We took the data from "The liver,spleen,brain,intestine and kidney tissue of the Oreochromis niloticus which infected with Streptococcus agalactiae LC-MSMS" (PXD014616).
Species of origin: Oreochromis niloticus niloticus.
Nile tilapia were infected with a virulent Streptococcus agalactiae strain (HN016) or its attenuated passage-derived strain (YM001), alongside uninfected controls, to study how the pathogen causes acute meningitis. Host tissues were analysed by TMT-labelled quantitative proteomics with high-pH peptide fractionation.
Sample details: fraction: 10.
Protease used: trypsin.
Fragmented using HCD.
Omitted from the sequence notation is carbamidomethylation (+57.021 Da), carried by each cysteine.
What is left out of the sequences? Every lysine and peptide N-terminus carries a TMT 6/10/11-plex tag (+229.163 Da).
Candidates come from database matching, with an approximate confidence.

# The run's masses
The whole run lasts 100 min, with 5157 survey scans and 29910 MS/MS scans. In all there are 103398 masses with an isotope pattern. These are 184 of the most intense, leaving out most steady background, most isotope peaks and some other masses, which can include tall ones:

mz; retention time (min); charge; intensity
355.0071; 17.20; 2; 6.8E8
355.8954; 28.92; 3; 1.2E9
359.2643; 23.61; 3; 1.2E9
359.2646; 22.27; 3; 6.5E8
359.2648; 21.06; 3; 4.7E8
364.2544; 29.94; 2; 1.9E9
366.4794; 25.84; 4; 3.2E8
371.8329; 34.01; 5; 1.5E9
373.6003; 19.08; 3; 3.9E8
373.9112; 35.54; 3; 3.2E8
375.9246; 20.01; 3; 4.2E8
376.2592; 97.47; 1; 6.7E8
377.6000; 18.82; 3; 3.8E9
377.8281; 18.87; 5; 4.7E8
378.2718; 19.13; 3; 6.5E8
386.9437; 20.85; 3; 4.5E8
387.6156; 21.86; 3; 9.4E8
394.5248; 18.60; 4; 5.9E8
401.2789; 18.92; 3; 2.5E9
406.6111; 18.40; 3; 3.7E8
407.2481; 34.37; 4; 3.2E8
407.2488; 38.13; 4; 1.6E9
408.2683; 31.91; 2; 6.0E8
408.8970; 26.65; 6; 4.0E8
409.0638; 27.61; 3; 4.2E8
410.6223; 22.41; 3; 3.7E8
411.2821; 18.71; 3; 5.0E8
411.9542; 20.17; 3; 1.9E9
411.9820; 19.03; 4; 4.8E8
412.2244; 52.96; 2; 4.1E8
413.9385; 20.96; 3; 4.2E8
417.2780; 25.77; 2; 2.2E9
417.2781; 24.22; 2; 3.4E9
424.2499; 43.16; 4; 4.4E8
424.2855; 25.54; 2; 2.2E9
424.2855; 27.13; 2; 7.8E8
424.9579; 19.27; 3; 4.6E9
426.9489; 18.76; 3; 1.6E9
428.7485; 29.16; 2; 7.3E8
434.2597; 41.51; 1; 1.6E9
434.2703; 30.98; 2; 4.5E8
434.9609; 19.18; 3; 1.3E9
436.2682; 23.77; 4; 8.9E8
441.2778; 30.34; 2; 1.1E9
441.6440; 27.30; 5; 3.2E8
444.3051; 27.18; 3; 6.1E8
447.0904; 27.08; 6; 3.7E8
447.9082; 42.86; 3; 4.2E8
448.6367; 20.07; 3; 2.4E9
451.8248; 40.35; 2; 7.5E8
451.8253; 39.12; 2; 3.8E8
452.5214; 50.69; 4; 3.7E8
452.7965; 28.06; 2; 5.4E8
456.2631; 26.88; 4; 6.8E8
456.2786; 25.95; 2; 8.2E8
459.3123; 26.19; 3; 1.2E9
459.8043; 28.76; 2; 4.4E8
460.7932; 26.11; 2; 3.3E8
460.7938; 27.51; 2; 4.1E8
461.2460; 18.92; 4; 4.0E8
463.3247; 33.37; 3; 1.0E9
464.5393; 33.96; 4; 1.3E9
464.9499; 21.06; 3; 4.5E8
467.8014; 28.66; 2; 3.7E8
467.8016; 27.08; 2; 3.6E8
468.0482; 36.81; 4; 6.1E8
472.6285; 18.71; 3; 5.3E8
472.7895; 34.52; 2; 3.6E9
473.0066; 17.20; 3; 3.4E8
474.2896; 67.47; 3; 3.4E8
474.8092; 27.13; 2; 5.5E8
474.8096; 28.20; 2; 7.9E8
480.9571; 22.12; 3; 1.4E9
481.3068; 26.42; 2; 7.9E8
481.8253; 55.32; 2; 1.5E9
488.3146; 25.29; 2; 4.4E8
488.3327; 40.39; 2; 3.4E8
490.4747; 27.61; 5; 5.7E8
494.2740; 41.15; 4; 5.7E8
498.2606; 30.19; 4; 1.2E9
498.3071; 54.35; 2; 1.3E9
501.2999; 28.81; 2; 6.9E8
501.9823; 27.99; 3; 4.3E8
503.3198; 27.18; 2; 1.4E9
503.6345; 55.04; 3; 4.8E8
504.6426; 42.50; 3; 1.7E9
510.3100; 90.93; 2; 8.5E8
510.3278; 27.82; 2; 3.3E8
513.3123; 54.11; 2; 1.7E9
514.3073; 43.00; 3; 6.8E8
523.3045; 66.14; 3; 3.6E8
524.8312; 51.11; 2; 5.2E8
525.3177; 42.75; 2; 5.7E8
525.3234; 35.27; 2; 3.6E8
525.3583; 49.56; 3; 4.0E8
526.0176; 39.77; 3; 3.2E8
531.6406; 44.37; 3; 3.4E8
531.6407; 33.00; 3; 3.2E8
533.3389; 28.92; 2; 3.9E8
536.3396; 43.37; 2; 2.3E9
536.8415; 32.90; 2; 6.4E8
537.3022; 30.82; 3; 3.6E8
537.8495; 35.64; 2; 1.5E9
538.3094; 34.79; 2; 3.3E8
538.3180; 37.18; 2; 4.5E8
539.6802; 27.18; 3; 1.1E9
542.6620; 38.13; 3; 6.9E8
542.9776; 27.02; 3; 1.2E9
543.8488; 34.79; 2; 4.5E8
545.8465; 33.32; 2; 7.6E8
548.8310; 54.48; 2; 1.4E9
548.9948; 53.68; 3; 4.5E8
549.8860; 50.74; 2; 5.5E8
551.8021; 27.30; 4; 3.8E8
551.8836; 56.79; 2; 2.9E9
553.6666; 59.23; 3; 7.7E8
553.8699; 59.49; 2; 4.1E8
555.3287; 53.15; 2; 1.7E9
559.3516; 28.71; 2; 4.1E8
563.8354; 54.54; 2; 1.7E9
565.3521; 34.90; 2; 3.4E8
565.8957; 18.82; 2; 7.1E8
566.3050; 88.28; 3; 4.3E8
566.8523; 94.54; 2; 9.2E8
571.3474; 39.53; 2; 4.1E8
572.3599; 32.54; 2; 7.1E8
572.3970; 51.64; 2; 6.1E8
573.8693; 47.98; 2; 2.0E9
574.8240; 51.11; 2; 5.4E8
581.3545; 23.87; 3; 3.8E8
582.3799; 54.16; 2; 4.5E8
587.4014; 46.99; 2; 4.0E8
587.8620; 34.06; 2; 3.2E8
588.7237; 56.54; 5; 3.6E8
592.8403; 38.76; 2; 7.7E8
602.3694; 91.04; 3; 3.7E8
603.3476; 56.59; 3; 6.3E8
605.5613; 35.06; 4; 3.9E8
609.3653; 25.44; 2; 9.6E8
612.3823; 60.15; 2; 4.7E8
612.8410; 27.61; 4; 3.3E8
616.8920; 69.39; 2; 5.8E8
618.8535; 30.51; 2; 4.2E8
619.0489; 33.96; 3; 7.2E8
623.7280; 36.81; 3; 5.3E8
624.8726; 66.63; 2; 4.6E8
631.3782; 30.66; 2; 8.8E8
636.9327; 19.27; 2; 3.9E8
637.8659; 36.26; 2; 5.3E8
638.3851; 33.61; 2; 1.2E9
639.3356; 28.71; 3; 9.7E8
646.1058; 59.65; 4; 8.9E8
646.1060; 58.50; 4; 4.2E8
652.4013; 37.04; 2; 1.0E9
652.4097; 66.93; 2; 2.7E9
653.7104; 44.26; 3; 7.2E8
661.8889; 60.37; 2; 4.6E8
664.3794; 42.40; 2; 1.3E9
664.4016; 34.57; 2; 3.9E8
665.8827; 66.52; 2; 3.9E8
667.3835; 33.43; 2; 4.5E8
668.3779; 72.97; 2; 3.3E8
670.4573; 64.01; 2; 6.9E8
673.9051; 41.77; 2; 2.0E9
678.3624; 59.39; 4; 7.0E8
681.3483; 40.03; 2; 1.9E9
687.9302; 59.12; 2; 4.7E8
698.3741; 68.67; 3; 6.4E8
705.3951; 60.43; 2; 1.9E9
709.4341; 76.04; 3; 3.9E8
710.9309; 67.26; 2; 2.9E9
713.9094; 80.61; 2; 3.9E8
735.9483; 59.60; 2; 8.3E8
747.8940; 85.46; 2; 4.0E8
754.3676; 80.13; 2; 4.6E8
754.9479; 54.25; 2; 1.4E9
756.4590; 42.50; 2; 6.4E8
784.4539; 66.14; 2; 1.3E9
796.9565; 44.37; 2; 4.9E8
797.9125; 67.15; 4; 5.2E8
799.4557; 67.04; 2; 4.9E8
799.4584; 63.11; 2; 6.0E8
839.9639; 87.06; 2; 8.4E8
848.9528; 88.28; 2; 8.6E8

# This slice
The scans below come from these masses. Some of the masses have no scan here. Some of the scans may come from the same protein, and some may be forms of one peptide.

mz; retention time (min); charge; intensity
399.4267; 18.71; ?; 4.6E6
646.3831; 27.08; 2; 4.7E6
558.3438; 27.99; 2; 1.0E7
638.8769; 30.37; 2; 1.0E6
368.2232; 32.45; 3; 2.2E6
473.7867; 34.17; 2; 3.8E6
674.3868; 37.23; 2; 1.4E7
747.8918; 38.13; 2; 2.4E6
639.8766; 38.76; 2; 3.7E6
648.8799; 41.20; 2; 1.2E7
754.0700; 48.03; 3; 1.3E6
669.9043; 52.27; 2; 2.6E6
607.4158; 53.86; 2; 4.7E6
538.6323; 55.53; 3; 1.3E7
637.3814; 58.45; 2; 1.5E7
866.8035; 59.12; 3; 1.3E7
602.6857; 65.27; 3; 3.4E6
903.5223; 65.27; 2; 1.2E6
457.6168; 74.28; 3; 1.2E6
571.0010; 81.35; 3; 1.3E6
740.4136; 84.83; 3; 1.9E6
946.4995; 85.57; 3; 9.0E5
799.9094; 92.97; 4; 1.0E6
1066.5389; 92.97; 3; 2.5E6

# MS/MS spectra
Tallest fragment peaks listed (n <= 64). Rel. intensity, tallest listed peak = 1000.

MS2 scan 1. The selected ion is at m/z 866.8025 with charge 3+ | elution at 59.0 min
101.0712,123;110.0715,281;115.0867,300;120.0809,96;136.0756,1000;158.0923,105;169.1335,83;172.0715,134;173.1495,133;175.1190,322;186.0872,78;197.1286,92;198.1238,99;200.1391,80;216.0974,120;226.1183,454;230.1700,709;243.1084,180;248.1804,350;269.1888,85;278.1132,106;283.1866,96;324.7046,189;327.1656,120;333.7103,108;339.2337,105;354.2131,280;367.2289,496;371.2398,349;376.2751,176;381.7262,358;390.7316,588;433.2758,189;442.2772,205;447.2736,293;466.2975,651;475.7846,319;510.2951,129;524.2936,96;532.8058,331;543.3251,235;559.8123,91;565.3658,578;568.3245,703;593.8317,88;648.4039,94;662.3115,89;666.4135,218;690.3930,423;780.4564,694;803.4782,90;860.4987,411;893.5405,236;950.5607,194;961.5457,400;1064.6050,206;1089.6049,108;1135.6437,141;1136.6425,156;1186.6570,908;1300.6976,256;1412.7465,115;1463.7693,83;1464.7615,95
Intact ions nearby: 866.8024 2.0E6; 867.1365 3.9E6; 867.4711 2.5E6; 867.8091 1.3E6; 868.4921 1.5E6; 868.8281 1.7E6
Assignment: HVVTNIGNAYNPQTGIFTAPVR
Reliability: 99%
Peak assignments: Imm-Q (101.0712); Imm-H (110.0715); Imm-F (120.0809); Imm-Y (136.0756); y1-NH3 (158.0923); internal-PV-CO (169.1335); internal-GN (172.0715); y1 (175.1190); internal-NA (186.0872); internal-PV (197.1286); internal-PQ-CO (198.1238); internal-TN (216.0974); internal-PQ (226.1183); whole tag (230.1700); internal-GNA (243.1084); internal-YN (278.1132); b3++ (283.1866); b4-H2O++ (324.7046); internal-PQT (327.1656); b4++ (333.7103); a1 (339.2337); y3-NH3 (354.2131); b1 (367.2289); y3 (371.2398); b5-H2O++ (381.7262); b5++ (390.7316); y4 (442.2772); b6++ (447.2736); b2 (466.2975); b7++ (475.7846); b8-NH3++ (524.2936); b8++ (532.8058); y5 (543.3251); b9-NH3++ (559.8123); b3 (565.3658); b9++ (568.3245); y11++ (593.8317); b4-H2O (648.4039); b4 (666.4135); y6 (690.3930); b5 (780.4564); y7 (803.4782); y8 (860.4987); b6 (893.5405); b7 (950.5607); y9 (961.5457); b8 (1064.6050); y10 (1089.6049); b9 (1135.6437); b9 M+1 (1136.6425); y11 (1186.6570); y12 (1300.6976); b11 (1412.7465); y13 (1463.7693); y13 M+1 (1464.7615)

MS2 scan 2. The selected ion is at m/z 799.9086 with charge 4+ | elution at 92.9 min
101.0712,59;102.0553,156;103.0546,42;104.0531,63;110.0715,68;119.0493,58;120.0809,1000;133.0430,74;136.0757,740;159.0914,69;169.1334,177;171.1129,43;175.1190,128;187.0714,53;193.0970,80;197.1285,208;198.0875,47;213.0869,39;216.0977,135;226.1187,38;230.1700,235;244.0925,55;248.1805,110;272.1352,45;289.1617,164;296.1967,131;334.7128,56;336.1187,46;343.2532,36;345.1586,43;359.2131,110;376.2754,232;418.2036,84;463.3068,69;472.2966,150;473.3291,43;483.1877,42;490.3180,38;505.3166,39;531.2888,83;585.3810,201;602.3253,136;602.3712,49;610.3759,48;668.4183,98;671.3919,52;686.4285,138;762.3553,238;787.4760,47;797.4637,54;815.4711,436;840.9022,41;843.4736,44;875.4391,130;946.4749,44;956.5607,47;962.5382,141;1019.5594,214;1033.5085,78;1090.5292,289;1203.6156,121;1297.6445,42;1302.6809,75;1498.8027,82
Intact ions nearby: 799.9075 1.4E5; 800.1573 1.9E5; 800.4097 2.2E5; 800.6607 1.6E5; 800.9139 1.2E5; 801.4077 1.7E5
Assignment: ELLTEFGYDGENTPVVIGSALCALENR
Reliability: 99%
Peak assignments: Imm-E (102.0553); Imm-F (120.0809); Imm-C(cam) (133.0430); Imm-Y (136.0757); internal-PV-CO (169.1334); internal-IG (171.1129); y1 (175.1190); internal-GE (187.0714); internal-PV (197.1285); internal-NT-H2O (198.0875); internal-NT (216.0977); whole tag (230.1700); internal-EN (244.0925); y2-NH3 (272.1352); y2 (289.1617); internal-PVV (296.1967); internal-GYD (336.1187); internal-ALC (345.1586); b1 (359.2131); y3 (418.2036); b2 (472.2966); internal-FGYD (483.1877); y4 (531.2888); b3 (585.3810); y5 (602.3253); b4-H2O (668.4183); b4 (686.4285); y6 (762.3553); a5 (787.4760); b5-H2O (797.4637); b5 (815.4711); y7 (875.4391); y8 (946.4749); b6 (962.5382); b7 (1019.5594); y9 (1033.5085); y10 (1090.5292); y11 (1203.6156); b9 (1297.6445); y12 (1302.6809); y14 (1498.8027)

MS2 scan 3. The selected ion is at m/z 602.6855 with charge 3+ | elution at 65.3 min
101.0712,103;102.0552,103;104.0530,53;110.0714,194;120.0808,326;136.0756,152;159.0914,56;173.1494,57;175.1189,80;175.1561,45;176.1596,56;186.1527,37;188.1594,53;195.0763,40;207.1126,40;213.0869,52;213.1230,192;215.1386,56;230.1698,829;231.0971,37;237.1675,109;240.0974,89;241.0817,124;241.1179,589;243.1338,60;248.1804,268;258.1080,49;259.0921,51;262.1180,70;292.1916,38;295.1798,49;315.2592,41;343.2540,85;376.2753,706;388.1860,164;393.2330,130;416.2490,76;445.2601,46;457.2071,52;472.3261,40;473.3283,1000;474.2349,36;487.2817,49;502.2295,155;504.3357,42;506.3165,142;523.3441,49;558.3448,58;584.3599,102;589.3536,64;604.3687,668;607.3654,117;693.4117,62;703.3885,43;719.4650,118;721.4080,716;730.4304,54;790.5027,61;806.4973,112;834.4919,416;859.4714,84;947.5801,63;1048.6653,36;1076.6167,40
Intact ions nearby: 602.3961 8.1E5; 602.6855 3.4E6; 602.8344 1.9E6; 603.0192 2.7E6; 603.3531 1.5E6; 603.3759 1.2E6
Assignment: YITNIIEEQPK
Reliability: 99%
Peak assignments: Imm-Q (101.0712); Imm-E (102.0552); Imm-Y (136.0756); internal-IT (215.1386); whole tag (230.1698); internal-EE-CO (231.0971); y2++ (237.1675); internal-EQ-H2O (240.0974); internal-EE-H2O (241.0817); internal-IE (243.1338); internal-EQ (258.1080); internal-EE (259.0921); y1 (376.2753); b1 (393.2330); y2 (473.3283); b2 (506.3165); y3-NH3 (584.3599); b3-H2O (589.3536); b3 (607.3654); a4 (693.4117); b4 (721.4080); y4 (730.4304); a5 (806.4973); b5 (834.4919); y5 (859.4714); b6 (947.5801); b7 (1076.6167)

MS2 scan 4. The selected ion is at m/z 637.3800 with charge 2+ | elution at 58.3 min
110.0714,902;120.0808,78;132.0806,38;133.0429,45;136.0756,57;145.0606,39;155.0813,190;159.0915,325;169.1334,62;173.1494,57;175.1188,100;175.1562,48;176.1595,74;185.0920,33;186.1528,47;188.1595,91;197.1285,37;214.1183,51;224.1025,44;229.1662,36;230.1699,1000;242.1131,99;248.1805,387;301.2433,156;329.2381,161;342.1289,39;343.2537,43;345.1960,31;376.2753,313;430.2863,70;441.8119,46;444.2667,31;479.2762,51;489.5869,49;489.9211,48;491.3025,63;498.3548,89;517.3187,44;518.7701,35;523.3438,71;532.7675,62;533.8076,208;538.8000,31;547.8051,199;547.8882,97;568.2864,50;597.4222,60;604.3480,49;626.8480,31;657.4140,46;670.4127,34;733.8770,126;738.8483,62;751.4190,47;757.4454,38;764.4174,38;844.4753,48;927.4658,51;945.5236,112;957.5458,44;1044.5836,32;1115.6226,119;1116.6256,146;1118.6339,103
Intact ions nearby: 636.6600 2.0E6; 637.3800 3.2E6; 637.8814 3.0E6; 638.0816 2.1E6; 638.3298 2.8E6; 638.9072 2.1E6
Assignment: VTSSFFK
Reliability: 99%
Peak assignments: Imm-F (120.0808); whole tag (230.1699); a1 (301.2433); b1 (329.2381); y1 (376.2753); b2 (430.2863); b3 (517.3187); y2 (523.3438); b4 (604.3480); y3 (670.4127); b5 (751.4190); y4 (757.4454); y5 (844.4753); y6 (945.5236)

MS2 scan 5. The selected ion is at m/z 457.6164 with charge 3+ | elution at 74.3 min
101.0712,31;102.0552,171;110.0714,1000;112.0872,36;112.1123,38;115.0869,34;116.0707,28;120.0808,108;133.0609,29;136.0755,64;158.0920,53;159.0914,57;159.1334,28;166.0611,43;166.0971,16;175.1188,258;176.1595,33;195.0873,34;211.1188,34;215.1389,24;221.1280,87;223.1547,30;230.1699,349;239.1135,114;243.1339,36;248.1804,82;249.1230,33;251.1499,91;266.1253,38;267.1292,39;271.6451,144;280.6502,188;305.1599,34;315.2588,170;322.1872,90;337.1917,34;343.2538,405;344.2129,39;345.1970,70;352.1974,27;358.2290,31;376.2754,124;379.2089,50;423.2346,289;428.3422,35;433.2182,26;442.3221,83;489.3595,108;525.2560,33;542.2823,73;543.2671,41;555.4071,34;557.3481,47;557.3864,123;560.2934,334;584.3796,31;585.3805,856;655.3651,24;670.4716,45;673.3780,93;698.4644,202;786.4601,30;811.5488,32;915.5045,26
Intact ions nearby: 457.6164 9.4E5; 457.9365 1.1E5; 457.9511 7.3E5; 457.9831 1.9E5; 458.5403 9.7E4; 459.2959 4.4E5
Assignment: IIEILHTFR
Reliability: 99%
Peak assignments: Imm-E (102.0552); Imm-H (110.0714); Imm-R-NH3 (112.0872); Imm-F (120.0808); y1-NH3 (158.0920); y1 (175.1188); internal-HT-CO (211.1188); internal-IE-CO (215.1389); internal-TF-CO (221.1280); internal-LH-CO (223.1547); whole tag (230.1699); internal-HT (239.1135); internal-IE (243.1339); internal-TF (249.1230); internal-LH (251.1499); y4-H2O++ (271.6451); y4++ (280.6502); y2-NH3 (305.1599); a1 (315.2588); y2 (322.1872); y5++ (337.1917); b1 (343.2538); internal-LHT (352.1974); y3 (423.2346); a2 (428.3422); y4-H2O (542.2823); y4-NH3 (543.2671); a3 (557.3864); y4 (560.2934); b3 (585.3805); y5-H2O (655.3651); a4 (670.4716); y5 (673.3780); b4 (698.4644); y6 (786.4601); b5 (811.5488); y7 (915.5045)

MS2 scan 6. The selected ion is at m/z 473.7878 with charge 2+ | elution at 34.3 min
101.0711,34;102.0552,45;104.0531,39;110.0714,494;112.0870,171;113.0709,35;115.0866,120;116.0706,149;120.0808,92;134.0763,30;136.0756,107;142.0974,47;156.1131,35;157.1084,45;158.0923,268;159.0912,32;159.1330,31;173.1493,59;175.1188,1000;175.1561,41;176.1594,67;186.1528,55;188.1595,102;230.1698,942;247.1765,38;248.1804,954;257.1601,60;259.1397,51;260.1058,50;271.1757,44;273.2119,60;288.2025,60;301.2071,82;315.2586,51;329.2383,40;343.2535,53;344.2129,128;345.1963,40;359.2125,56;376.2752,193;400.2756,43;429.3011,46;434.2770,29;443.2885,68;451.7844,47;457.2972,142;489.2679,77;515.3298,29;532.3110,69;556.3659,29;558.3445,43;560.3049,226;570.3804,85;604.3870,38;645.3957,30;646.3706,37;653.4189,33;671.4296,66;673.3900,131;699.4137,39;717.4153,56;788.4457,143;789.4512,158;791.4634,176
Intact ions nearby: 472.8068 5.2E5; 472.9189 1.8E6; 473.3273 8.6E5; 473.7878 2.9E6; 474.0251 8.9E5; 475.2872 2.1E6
Assignment: AMGAIVR
Reliability: 98%
Peak assignments: Imm-M (104.0531); Imm-R-NH3 (112.0870); y1-H2O (157.1084); y1-NH3 (158.0923); y1 (175.1188); whole tag (230.1698); y2-NH3 (257.1601); internal-MGA (260.1058); a1 (273.2119); b1 (301.2071); b3 (489.2679); y5 (515.3298); a4 (532.3110); b4 (560.3049); a5 (645.3957); y6 (646.3706); b5 (673.3900)

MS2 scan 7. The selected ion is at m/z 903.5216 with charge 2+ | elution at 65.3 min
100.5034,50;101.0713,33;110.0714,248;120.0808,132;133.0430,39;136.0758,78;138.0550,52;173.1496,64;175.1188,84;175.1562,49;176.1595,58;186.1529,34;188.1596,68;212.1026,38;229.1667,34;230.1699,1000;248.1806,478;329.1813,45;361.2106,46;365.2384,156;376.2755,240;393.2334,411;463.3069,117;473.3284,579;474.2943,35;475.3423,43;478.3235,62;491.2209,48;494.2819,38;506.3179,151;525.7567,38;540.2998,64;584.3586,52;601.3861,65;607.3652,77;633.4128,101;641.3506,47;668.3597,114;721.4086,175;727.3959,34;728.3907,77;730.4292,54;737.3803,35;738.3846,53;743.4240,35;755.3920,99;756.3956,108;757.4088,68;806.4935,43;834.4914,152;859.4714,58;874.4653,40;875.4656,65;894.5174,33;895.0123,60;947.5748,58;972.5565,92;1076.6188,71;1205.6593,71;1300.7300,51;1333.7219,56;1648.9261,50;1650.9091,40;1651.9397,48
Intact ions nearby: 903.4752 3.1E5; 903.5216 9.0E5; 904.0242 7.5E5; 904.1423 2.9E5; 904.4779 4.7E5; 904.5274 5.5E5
Same neutral mass as scan 3, at another charge and at about the same time. Recurring here: scan 3's b4, b5, b6, b7, y1, y2, y4 and y5.
Assignment: YITNIIEEQPK
Reliability: 99%
Peak assignments: Imm-Q (101.0713); Imm-Y (136.0758); whole tag (230.1699); internal-ITN (329.1813); a1 (365.2384); y1 (376.2755); b1 (393.2334); y2 (473.3284); a2 (478.3235); b2 (506.3179); y3-NH3 (584.3586); y3 (601.3861); b3 (607.3652); b4 (721.4086); y4 (730.4292); a5 (806.4935); b5 (834.4914); y5 (859.4714); precursor-H2O++ (894.5174); precursor-NH3++ (895.0123); b6 (947.5748); y6 (972.5565); b7 (1076.6188); b8 (1205.6593); y9 (1300.7300); b9 (1333.7219)

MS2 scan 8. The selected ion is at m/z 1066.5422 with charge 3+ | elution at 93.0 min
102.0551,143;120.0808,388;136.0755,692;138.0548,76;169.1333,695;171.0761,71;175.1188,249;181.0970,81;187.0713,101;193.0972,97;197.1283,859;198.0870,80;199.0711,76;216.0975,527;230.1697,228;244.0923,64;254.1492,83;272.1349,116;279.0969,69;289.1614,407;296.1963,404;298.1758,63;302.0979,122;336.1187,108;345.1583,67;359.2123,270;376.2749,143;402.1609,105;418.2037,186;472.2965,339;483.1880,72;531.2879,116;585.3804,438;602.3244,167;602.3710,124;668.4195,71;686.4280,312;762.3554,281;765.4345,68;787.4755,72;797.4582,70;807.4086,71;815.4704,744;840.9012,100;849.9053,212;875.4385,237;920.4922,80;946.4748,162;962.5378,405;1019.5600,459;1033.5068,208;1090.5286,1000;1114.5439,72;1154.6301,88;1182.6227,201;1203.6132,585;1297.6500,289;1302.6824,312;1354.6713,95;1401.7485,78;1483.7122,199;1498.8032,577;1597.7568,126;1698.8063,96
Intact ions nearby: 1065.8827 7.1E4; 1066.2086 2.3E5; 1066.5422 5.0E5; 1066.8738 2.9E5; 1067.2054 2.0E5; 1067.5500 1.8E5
Assignment: ELLTEFGYDGENTPVVIGSALCALENR picked at isotope +1
Reliability: 99%
Peak assignments: Imm-E (102.0551); Imm-F (120.0808); Imm-Y (136.0755); internal-PV-CO (169.1333); y1 (175.1188); internal-GE (187.0713); internal-PV (197.1283); internal-NT-H2O (198.0870); internal-NT (216.0975); whole tag (230.1697); internal-EN (244.0923); y2-NH3 (272.1349); internal-YD (279.0969); y2 (289.1614); internal-PVV (296.1963); internal-TPV (298.1758); internal-DGE (302.0979); internal-GYD (336.1187); internal-ALC (345.1583); b1 (359.2123); internal-GENT (402.1609); y3 (418.2037); b2 (472.2965); internal-FGYD (483.1880); y4 (531.2879); b3 (585.3804); y5 (602.3244); b4-H2O (668.4195); b4 (686.4280); y6 (762.3554); a5 (787.4755); b5-H2O (797.4582); b5 (815.4704); y7 (875.4385); y8 (946.4748); b6 (962.5378); b7 (1019.5600); y9 (1033.5068); y10 (1090.5286); a8 (1154.6301); b8 (1182.6227); y11 (1203.6132); b9 (1297.6500); y12 (1302.6824); b10 (1354.6713); y13 (1401.7485); b11 (1483.7122); y14 (1498.8032); b12 (1597.7568); b13 (1698.8063)

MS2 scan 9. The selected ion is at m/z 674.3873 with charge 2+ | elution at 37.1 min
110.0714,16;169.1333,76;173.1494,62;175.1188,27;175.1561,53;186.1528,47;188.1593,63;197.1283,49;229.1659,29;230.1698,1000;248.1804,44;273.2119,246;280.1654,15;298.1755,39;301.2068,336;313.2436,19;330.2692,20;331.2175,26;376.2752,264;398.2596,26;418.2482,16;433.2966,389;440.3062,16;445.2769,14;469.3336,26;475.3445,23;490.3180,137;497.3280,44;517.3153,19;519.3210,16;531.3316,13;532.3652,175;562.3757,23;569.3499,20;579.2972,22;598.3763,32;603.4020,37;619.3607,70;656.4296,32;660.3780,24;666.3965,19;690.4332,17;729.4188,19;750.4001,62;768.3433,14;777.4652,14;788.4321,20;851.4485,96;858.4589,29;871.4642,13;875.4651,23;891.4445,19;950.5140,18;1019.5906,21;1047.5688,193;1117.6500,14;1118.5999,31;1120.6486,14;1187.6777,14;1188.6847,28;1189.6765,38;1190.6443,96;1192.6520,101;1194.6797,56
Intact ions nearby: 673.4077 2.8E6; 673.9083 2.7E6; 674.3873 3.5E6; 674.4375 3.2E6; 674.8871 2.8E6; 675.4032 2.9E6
Assignment: APVTMEGGK
Reliability: 99%
Peak assignments: internal-PV-CO (169.1333); internal-PV (197.1283); whole tag (230.1698); a1 (273.2119); internal-PVT-H2O (280.1654); internal-PVT (298.1755); b1 (301.2068); y1 (376.2752); b2 (398.2596); y2 (433.2966); a3 (469.3336); y3 (490.3180); b3 (497.3280); b4 (598.3763); y4 (619.3607); b5 (729.4188); y5 (750.4001); y6 (851.4485); b6 (858.4589); y7 (950.5140); y8 (1047.5688)

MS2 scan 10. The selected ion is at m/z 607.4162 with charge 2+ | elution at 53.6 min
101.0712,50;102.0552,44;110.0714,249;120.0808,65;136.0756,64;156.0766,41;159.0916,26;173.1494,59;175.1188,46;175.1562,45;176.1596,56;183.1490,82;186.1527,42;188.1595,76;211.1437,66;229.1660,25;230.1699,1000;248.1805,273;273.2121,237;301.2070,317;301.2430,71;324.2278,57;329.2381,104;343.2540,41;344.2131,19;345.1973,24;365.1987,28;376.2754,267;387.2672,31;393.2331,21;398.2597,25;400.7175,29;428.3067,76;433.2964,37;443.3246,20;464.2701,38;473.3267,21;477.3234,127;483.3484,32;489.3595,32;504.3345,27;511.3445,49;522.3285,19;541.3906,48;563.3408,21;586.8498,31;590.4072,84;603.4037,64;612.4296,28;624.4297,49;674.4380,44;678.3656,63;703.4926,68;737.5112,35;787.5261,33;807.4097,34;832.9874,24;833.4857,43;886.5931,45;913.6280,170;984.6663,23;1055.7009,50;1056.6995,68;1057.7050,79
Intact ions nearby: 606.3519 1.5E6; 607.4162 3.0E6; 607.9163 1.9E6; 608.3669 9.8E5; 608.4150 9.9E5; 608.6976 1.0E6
Assignment: APILITK
Reliability: 99%
Peak assignments: whole tag (230.1699); a1 (273.2121); b1 (301.2070); internal-PIL (324.2278); y1 (376.2754); b2 (398.2597); y2 (477.3234); a3 (483.3484); b3 (511.3445); y3 (590.4072); b4 (624.4297); y4 (703.4926); b5 (737.5112); y6 (913.6280)

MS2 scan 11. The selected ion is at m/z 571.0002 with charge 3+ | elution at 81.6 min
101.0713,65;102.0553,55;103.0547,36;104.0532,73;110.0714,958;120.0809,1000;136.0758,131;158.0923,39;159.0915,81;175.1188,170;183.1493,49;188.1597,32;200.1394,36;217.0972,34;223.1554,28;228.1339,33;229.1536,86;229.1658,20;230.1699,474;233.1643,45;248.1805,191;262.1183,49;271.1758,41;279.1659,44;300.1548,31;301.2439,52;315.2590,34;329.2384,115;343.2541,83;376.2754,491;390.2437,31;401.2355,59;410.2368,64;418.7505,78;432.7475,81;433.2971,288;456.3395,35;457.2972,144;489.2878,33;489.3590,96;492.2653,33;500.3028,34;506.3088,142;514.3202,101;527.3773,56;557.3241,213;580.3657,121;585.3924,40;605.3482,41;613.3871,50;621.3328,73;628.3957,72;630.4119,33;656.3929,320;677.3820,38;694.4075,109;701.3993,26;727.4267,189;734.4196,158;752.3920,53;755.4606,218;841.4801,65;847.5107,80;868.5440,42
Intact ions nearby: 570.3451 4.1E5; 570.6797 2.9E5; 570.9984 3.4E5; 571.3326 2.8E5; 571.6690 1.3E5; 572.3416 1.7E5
Assignment: VQGVNHLLDAFLR
Reliability: 99%
Peak assignments: Imm-Q (101.0713); Imm-H (110.0714); Imm-F (120.0809); y1-NH3 (158.0923); y1 (175.1188); whole tag (230.1699); y2-NH3 (271.1758); internal-LDA (300.1548); a1 (301.2439); b1 (329.2384); b6++ (432.7475); b2 (457.2972); b7++ (489.2878); y4 (506.3088); b3 (514.3202); a4 (585.3924); b4 (613.3871); y5 (621.3328); b5 (727.4267); y6 (734.4196); y7 (847.5107)

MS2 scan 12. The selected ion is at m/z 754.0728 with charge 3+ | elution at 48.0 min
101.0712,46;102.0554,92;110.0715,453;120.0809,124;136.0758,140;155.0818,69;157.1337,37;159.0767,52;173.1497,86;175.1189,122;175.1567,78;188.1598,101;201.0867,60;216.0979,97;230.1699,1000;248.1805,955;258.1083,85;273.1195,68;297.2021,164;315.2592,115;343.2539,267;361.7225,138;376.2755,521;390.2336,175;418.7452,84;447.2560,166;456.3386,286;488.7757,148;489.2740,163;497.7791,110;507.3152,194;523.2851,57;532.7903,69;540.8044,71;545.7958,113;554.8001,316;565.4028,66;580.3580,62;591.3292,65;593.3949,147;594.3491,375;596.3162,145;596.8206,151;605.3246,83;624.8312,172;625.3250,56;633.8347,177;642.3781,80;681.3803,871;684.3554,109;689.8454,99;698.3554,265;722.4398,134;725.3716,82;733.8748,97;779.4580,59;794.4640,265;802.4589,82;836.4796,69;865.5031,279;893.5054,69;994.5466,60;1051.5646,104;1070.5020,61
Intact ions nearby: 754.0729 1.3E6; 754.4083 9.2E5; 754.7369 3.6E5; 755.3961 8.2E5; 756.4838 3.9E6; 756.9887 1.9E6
Assignment: IIHEGGGTNTGEALSSMK
Reliability: 99%
Peak assignments: Imm-E (102.0554); Imm-H (110.0715); internal-GT (159.0767); internal-EA (201.0867); internal-TN (216.0979); whole tag (230.1699); internal-GEA (258.1083); internal-GTN (273.1195); b3++ (297.2021); a1 (315.2592); b1 (343.2539); b4++ (361.7225); y1 (376.2755); b5++ (390.2336); b6++ (418.7452); b7++ (447.2560); b2 (456.3386); b8-H2O++ (488.7757); b8-H2O++ M+1 (489.2740); b8++ (497.7791); y2 (507.3152); b9-H2O++ (545.7958); b9++ (554.8001); a3 (565.4028); b3 (593.3949); y3 (594.3491); b10-H2O++ (596.3162); b10-H2O++ M+1 (596.8206); b10++ (605.3246); b11-H2O++ (624.8312); b11-NH3++ (625.3250); b11++ (633.8347); y4 (681.3803); y11++ (684.3554); b12-NH3++ (689.8454); b12++ (698.3554); b4 (722.4398); b13++ (733.8748); b5 (779.4580); y5 (794.4640); b6 (836.4796); y6 (865.5031); b7 (893.5054); b8 (994.5466); y8 (1051.5646)

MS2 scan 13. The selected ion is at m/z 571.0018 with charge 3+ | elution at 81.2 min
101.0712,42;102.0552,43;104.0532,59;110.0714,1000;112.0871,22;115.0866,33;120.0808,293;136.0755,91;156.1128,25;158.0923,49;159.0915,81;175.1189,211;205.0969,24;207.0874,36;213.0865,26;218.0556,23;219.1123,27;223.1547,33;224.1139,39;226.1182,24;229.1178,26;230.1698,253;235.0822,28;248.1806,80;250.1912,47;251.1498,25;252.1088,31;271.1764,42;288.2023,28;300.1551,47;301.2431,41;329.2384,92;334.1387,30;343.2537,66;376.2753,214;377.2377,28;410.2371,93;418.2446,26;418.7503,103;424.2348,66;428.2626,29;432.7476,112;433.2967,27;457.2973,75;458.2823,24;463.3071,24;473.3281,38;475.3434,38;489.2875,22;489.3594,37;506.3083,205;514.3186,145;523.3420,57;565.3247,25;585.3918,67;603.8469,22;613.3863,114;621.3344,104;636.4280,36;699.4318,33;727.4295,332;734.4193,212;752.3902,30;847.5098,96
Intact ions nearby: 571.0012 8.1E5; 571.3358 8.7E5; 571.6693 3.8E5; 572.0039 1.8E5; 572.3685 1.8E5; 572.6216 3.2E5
The same precursor as scan 11 and at about the same time. Recurring here: that scan's b5, b6++, b7++, y1, y4, y5, y6 and y7.
Assignment: VQGVNHLLDAFLR
Reliability: 99%
Peak assignments: Imm-Q (101.0712); Imm-H (110.0714); Imm-R-NH3 (112.0871); Imm-F (120.0808); y1-NH3 (158.0923); y1 (175.1189); internal-AF (219.1123); internal-HL-CO (223.1547); internal-NH-CO (224.1139); internal-LD (229.1178); whole tag (230.1698); internal-HL (251.1498); internal-NH (252.1088); y2-NH3 (271.1764); y2 (288.2023); internal-LDA (300.1551); a1 (301.2431); b1 (329.2384); internal-DAF (334.1387); y3-NH3 (418.2446); b6-NH3++ (424.2348); b6++ (432.7476); b2 (457.2973); b7++ (489.2875); y4 (506.3083); b3 (514.3186); precursor-NH3+++ (565.3247); a4 (585.3918); b4 (613.3863); y5 (621.3344); a5 (699.4318); b5 (727.4295); y6 (734.4193); y7 (847.5098)

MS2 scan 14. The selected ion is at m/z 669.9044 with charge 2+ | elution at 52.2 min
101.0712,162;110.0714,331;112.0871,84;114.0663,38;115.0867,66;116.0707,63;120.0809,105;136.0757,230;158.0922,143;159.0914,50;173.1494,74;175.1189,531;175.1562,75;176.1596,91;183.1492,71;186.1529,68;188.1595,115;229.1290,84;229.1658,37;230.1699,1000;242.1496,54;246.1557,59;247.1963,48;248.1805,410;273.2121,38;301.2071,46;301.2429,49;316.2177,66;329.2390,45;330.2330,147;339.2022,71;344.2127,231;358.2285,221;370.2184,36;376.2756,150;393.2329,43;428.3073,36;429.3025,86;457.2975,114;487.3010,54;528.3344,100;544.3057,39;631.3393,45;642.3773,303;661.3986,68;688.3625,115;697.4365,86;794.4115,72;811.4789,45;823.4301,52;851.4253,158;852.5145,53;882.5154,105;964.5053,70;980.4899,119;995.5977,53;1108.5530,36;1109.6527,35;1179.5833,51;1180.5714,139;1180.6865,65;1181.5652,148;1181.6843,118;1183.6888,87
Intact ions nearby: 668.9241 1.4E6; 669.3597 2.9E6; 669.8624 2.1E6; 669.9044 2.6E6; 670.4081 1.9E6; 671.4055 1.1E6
Assignment: NIANPIQLAR
Reliability: 99%
Peak assignments: Imm-Q (101.0712); Imm-R-NH3 (112.0871); y1-NH3 (158.0922); y1 (175.1189); y2-NH3 (229.1290); whole tag (230.1699); y2 (246.1557); a1 (316.2177); internal-PIQ (339.2022); b1 (344.2127); a2 (429.3025); b2 (457.2975); y4 (487.3010); b3 (528.3344); b4 (642.3773); precursor-NH3++ (661.3986); y6 (697.4365); y7 (811.4789); b6 (852.5145); y8 (882.5154); y9 (995.5977)

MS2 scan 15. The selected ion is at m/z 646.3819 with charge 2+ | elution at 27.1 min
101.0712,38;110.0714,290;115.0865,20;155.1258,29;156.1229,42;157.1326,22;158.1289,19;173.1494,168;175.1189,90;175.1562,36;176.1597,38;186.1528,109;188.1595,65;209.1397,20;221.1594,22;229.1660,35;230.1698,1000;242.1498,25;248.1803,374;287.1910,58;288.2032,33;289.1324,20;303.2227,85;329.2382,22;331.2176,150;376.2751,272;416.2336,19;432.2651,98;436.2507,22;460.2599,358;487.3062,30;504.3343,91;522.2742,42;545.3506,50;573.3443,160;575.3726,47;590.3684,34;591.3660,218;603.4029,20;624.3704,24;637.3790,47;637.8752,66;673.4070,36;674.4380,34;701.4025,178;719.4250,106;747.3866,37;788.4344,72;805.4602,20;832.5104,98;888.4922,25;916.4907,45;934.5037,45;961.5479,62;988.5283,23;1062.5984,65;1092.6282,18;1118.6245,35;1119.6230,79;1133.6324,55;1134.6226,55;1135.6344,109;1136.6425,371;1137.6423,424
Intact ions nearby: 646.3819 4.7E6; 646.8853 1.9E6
Assignment: TELQSQK
Reliability: 99%
Peak assignments: Imm-Q (101.0712); whole tag (230.1698); a1 (303.2227); b1 (331.2176); y1 (376.2751); a2 (432.2651); b2 (460.2599); y2-NH3 (487.3062); y2 (504.3343); a3 (545.3506); b3 (573.3443); y3 (591.3660); precursor-H2O++ (637.3790); precursor-NH3++ (637.8752); a4 (673.4070); b4 (701.4025); y4 (719.4250); b5 (788.4344); y5 (832.5104); a6 (888.4922); b6 (916.4907); y6 (961.5479)

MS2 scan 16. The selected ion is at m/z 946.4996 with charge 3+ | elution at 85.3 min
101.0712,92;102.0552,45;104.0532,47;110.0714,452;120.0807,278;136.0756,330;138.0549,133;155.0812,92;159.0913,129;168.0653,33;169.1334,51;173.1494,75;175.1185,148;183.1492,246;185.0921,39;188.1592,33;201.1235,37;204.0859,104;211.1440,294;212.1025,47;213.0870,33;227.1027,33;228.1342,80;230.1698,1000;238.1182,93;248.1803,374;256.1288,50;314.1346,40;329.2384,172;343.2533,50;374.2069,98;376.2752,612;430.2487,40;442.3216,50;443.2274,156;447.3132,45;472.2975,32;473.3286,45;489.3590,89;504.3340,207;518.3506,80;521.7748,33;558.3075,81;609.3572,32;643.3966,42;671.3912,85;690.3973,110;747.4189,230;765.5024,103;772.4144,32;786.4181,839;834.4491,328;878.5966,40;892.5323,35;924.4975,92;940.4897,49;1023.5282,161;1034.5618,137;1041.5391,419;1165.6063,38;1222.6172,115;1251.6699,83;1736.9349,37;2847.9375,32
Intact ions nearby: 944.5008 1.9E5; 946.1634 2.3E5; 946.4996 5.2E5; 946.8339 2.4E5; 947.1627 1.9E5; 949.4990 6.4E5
Assignment: AEAGLDPGTPLYSLGMSLSGGEQK picked at isotope +1
Reliability: 99%
Peak assignments: Imm-Q (101.0712); Imm-E (102.0552); Imm-M (104.0532); Imm-Y (136.0756); internal-PG (155.0812); internal-PL-CO (183.1492); internal-DP-CO (185.0921); internal-SL (201.1235); internal-PL (211.1440); internal-DP (213.0870); whole tag (230.1698); internal-PGT-H2O (238.1182); internal-PGT (256.1288); internal-PLY (374.2069); y1 (376.2752); b2 (430.2487); y2 (504.3340); b4 (558.3075); a5 (643.3966); b5 (671.3912); y4 (690.3973); y5 (747.4189); b6 (786.4181); y6 (834.4491); b8 (940.4897); b9-H2O (1023.5282); y8 (1034.5618); b9 (1041.5391); y9 (1165.6063); y10 (1222.6172); b11 (1251.6699)

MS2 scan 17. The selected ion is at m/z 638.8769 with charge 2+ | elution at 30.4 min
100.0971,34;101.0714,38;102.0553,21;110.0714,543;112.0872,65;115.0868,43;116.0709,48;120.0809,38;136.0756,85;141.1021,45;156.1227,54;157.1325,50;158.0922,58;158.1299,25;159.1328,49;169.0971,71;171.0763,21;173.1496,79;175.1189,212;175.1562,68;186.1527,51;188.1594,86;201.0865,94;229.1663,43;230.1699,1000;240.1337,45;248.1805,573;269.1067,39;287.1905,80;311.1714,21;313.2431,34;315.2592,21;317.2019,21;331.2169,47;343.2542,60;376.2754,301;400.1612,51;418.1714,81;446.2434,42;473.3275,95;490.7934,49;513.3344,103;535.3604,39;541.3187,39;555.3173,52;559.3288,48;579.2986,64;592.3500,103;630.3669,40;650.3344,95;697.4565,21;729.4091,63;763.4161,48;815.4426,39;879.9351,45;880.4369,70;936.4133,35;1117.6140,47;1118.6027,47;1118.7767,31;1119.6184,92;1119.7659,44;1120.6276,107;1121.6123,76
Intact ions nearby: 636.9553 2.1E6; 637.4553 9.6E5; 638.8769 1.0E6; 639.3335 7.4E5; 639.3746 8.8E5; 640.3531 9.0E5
Assignment: GYEAIHK picked at isotope +1
Reliability: 95%
Peak assignments: Imm-E (102.0553); Imm-H (110.0714); Imm-Y (136.0756); whole tag (230.1699); b1 (287.1905); y1 (376.2754); y2 (513.3344); b3 (579.2986); b4 (650.3344); y4 (697.4565); b5 (763.4161)

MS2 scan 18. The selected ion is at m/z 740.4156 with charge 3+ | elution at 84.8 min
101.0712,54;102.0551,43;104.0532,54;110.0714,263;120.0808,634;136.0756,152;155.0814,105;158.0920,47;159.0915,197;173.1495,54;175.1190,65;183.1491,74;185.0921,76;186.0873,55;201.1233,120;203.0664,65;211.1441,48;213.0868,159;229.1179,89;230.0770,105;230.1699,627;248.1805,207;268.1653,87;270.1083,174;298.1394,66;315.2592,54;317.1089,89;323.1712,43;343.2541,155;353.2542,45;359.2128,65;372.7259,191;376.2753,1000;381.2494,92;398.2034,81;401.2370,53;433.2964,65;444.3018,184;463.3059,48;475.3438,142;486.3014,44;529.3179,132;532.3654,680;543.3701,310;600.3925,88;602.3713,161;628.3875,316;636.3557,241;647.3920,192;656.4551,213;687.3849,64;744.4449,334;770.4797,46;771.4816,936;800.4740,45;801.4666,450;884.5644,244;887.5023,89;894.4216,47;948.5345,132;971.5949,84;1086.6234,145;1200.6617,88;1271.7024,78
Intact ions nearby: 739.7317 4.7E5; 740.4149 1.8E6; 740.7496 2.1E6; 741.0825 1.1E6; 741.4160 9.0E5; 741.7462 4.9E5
Assignment: LTVLDLSDNAFGPDGVK
Reliability: 99%
Peak assignments: Imm-F (120.0808); internal-GP (155.0814); internal-NA-CO (158.0920); internal-PD-CO (185.0921); internal-NA (186.0873); internal-TV (201.1233); internal-SD (203.0664); internal-PD (213.0868); internal-LD (229.1179); internal-DN (230.0770); whole tag (230.1699); internal-GPD (270.1083); a1 (315.2592); internal-SDN (317.1089); b1 (343.2541); y5++ (372.7259); y1 (376.2753); y6++ (401.2370); b2 (444.3018); y2 (475.3438); y3 (532.3654); b3 (543.3701); y4 (647.3920); b4 (656.4551); y5 (744.4449); b5 (771.4816); y6 (801.4666); b6 (884.5644); y7 (948.5345); b7 (971.5949); b8 (1086.6234); b9 (1200.6617); b10 (1271.7024)

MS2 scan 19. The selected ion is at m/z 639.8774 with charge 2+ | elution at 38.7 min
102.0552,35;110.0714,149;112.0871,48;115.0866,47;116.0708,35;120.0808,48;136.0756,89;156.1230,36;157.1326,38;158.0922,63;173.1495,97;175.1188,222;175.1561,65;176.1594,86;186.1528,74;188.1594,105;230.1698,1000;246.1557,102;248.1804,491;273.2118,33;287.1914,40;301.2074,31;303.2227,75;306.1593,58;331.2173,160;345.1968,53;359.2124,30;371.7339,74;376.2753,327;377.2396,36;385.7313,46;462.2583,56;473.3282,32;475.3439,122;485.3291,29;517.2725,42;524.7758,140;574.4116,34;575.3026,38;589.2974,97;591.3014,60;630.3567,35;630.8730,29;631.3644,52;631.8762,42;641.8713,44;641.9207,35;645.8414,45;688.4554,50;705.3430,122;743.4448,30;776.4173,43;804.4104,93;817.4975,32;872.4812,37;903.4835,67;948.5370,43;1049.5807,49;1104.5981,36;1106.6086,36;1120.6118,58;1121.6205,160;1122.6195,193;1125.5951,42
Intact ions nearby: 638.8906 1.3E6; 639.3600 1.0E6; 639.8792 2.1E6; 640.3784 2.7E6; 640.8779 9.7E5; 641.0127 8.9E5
Assignment: TMENVVK
Reliability: 99%
Peak assignments: Imm-E (102.0552); whole tag (230.1698); a1 (303.2227); b1 (331.2173); y1 (376.2753); b2 (462.2583); y2 (475.3439); y3 (574.4116); b3 (591.3014); precursor-H2O++ (630.8730); precursor-NH3++ (631.3644); y4 (688.4554); b4 (705.3430); a5 (776.4173); b5 (804.4104); y5 (817.4975); b6 (903.4835); y6 (948.5370)

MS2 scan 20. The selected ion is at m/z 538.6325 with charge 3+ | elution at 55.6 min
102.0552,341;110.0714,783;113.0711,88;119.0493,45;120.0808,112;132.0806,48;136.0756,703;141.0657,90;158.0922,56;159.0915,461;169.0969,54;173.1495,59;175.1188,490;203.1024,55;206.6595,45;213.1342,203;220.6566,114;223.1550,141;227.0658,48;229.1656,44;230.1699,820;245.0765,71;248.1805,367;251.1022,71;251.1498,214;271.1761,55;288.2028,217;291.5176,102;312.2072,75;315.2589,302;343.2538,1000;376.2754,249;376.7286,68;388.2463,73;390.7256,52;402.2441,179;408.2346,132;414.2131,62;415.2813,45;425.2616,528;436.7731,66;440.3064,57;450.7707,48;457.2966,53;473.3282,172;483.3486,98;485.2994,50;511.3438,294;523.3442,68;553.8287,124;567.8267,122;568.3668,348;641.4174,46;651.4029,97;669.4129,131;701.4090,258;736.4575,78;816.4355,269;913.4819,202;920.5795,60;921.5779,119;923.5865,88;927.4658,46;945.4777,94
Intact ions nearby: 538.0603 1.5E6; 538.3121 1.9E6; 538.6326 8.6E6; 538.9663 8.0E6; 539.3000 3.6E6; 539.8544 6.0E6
Assignment: LPAGTEDYIHIR
Reliability: 99%
Peak assignments: Imm-E (102.0552); Imm-H (110.0714); Imm-Y (136.0756); y1-NH3 (158.0922); internal-PA (169.0969); y1 (175.1188); y3++ (213.1342); internal-IH-CO (223.1550); internal-ED-H2O (227.0658); whole tag (230.1699); internal-ED (245.0765); internal-IH (251.1498); y2-NH3 (271.1761); y2 (288.2028); a1 (315.2589); b1 (343.2538); y3-NH3 (408.2346); internal-YIH (414.2131); y3 (425.2616); b2 (440.3064); a3 (483.3486); b3 (511.3438); b4 (568.3668); a5 (641.4174); b5-H2O (651.4029); b5 (669.4129); y5 (701.4090); y6 (816.4355); b7 (913.4819); y7-H2O (927.4658); y7 (945.4777)

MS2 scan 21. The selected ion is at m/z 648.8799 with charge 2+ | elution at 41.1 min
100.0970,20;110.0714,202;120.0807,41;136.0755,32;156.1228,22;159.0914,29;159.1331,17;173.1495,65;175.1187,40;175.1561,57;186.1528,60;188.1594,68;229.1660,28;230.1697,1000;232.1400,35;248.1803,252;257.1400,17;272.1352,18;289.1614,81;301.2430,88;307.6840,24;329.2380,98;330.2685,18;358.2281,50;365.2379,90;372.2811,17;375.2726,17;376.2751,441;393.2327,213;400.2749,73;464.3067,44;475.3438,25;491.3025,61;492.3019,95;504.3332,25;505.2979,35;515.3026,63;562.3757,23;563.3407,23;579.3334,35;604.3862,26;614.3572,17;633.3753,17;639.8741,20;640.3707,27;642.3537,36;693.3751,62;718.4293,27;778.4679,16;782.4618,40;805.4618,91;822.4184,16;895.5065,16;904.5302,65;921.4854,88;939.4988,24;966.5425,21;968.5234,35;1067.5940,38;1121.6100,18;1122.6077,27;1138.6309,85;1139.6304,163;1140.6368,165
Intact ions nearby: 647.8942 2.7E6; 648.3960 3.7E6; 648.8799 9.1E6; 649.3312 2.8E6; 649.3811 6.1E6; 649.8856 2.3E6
Assignment: YVSNIDK
Reliability: 99%
Peak assignments: Imm-Y (136.0755); whole tag (230.1697); a1 (365.2379); y1 (376.2751); b1 (393.2327); a2 (464.3067); y2 (491.3025); b2 (492.3019); b3 (579.3334); y3 (604.3862); precursor-H2O++ (639.8741); precursor-NH3++ (640.3707); b4 (693.3751); y4 (718.4293); y5 (805.4618); y6 (904.5302); b6 (921.4854)

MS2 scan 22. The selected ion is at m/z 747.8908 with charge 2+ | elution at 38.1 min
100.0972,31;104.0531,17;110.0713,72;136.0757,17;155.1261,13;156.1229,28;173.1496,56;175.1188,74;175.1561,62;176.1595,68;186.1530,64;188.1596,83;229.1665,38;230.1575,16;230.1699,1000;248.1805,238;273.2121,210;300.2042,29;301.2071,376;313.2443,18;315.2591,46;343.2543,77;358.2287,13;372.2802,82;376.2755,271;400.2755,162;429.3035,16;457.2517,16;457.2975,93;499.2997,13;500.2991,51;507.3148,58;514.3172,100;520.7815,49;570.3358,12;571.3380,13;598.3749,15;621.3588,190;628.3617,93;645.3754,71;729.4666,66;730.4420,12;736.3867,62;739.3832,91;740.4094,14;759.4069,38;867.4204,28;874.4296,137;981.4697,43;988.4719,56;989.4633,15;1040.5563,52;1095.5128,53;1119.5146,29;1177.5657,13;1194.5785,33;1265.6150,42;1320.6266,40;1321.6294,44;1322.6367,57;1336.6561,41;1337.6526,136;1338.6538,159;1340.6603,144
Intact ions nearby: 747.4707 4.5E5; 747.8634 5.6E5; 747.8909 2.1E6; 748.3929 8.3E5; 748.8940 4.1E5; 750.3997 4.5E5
Assignment: AVNNMDNMK
Reliability: 99%
Peak assignments: Imm-M (104.0531); whole tag (230.1699); a1 (273.2121); b1 (301.2071); a2 (372.2802); y1 (376.2755); b2 (400.2755); y2 (507.3148); b3 (514.3172); y3 (621.3588); b4 (628.3617); y4 (736.3867); precursor-NH3++ (739.3832); b5 (759.4069); y5 (867.4204); b6 (874.4296); y6 (981.4697); b7 (988.4719); y7 (1095.5128); b8 (1119.5146); y8 (1194.5785)

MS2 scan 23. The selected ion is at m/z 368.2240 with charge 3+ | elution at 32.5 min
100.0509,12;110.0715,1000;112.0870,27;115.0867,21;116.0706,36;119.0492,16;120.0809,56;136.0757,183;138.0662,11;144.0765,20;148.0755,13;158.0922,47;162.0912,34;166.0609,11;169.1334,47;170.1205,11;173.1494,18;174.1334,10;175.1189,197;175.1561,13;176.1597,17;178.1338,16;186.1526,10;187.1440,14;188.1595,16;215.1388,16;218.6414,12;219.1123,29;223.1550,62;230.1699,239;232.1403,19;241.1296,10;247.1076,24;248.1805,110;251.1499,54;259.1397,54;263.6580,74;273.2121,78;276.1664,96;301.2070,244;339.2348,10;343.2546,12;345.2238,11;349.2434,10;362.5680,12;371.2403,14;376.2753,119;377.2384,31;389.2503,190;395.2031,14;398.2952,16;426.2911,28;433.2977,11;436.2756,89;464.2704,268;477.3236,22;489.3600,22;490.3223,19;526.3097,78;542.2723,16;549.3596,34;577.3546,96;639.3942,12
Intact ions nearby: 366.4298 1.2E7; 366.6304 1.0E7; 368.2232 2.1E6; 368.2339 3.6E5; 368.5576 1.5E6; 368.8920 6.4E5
Assignment: AYLHITR
Reliability: 99%
Peak assignments: Imm-H (110.0715); Imm-R-NH3 (112.0870); Imm-Y (136.0757); y1-NH3 (158.0922); y1 (175.1189); internal-IT-CO (187.1440); internal-IT (215.1388); internal-LH-CO (223.1550); whole tag (230.1699); internal-LH (251.1499); y2-NH3 (259.1397); y4++ (263.6580); a1 (273.2121); y2 (276.1664); b1 (301.2070); y3-H2O (371.2403); y3 (389.2503); a2 (436.2756); b2 (464.2704); y4 (526.3097); a3 (549.3596); b3 (577.3546); y5 (639.3942)

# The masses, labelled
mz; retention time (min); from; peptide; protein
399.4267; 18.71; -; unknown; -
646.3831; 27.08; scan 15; TELQSQK; Complement C1q tumor necrosis factor-related protein 3 (I3K8E3)
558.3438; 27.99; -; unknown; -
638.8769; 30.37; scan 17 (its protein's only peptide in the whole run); GYEAIHK picked at isotope +1; ggt5b (rests on one peptide)
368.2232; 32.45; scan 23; AYLHITR; USP5
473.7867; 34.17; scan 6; AMGAIVR; NNT
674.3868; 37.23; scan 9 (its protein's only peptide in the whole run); APVTMEGGK; FABP6 (rests on one peptide)
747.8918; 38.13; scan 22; AVNNMDNMK; Hemoglobin, beta adult 2 (A0A669DFQ3) (or a close relative)
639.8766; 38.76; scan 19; TMENVVK; VWFA domain-containing protein (A0A669DRZ6)
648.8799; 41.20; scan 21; YVSNIDK; USP5
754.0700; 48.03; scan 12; IIHEGGGTNTGEALSSMK; VWFA domain-containing protein (A0A669DRZ6)
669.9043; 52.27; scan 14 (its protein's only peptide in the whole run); NIANPIQLAR; ASRGL1 (rests on one peptide)
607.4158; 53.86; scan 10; APILITK; NNT
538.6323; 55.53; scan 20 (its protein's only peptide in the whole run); LPAGTEDYIHIR; EIF1B (rests on one peptide)
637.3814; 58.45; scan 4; VTSSFFK; uqcrq
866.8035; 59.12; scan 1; HVVTNIGNAYNPQTGIFTAPVR; Complement C1q tumor necrosis factor-related protein 3 (I3K8E3)
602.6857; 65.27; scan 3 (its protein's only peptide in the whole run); YITNIIEEQPK; FNTA (rests on one peptide)
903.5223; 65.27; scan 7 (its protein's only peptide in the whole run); YITNIIEEQPK; FNTA (rests on one peptide)
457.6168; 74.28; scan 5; IIEILHTFR; VWFA domain-containing protein (A0A669DRZ6)
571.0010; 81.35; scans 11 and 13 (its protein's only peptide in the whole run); VQGVNHLLDAFLR; LCMT1 (rests on one peptide)
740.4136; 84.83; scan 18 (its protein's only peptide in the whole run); LTVLDLSDNAFGPDGVK; RANGAP1 (rests on one peptide)
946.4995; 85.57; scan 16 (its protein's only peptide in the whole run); AEAGLDPGTPLYSLGMSLSGGEQK picked at isotope +1; m1ap (rests on one peptide)
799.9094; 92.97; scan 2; ELLTEFGYDGENTPVVIGSALCALENR; TUFM
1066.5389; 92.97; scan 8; ELLTEFGYDGENTPVVIGSALCALENR picked at isotope +1; TUFM

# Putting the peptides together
- Scans 1 and 15: 2 peptides of Complement C1q tumor necrosis factor-related protein 3 (LOC100698649, I3K8E3). These scans cover residues 88-94 and 136-157 of its 241 residues.
- Scans 5, 12 and 19: 3 peptides of VWFA domain-containing protein (A0A669DRZ6). These scans cover residues 303-311, 342-348 and 350-367 of its 460 residues.
- Scans 6 and 10: 2 peptides of NAD(P) transhydrogenase, mitochondrial (NNT, I3J6X7). These scans cover residues 249-255 and 326-332 of its 1085 residues.
- Scans 21 and 23: 2 peptides of Ubiquitin carboxyl-terminal hydrolase (USP5, I3K5G9). These scans cover residues 68-74 and 352-358 of its 848 residues.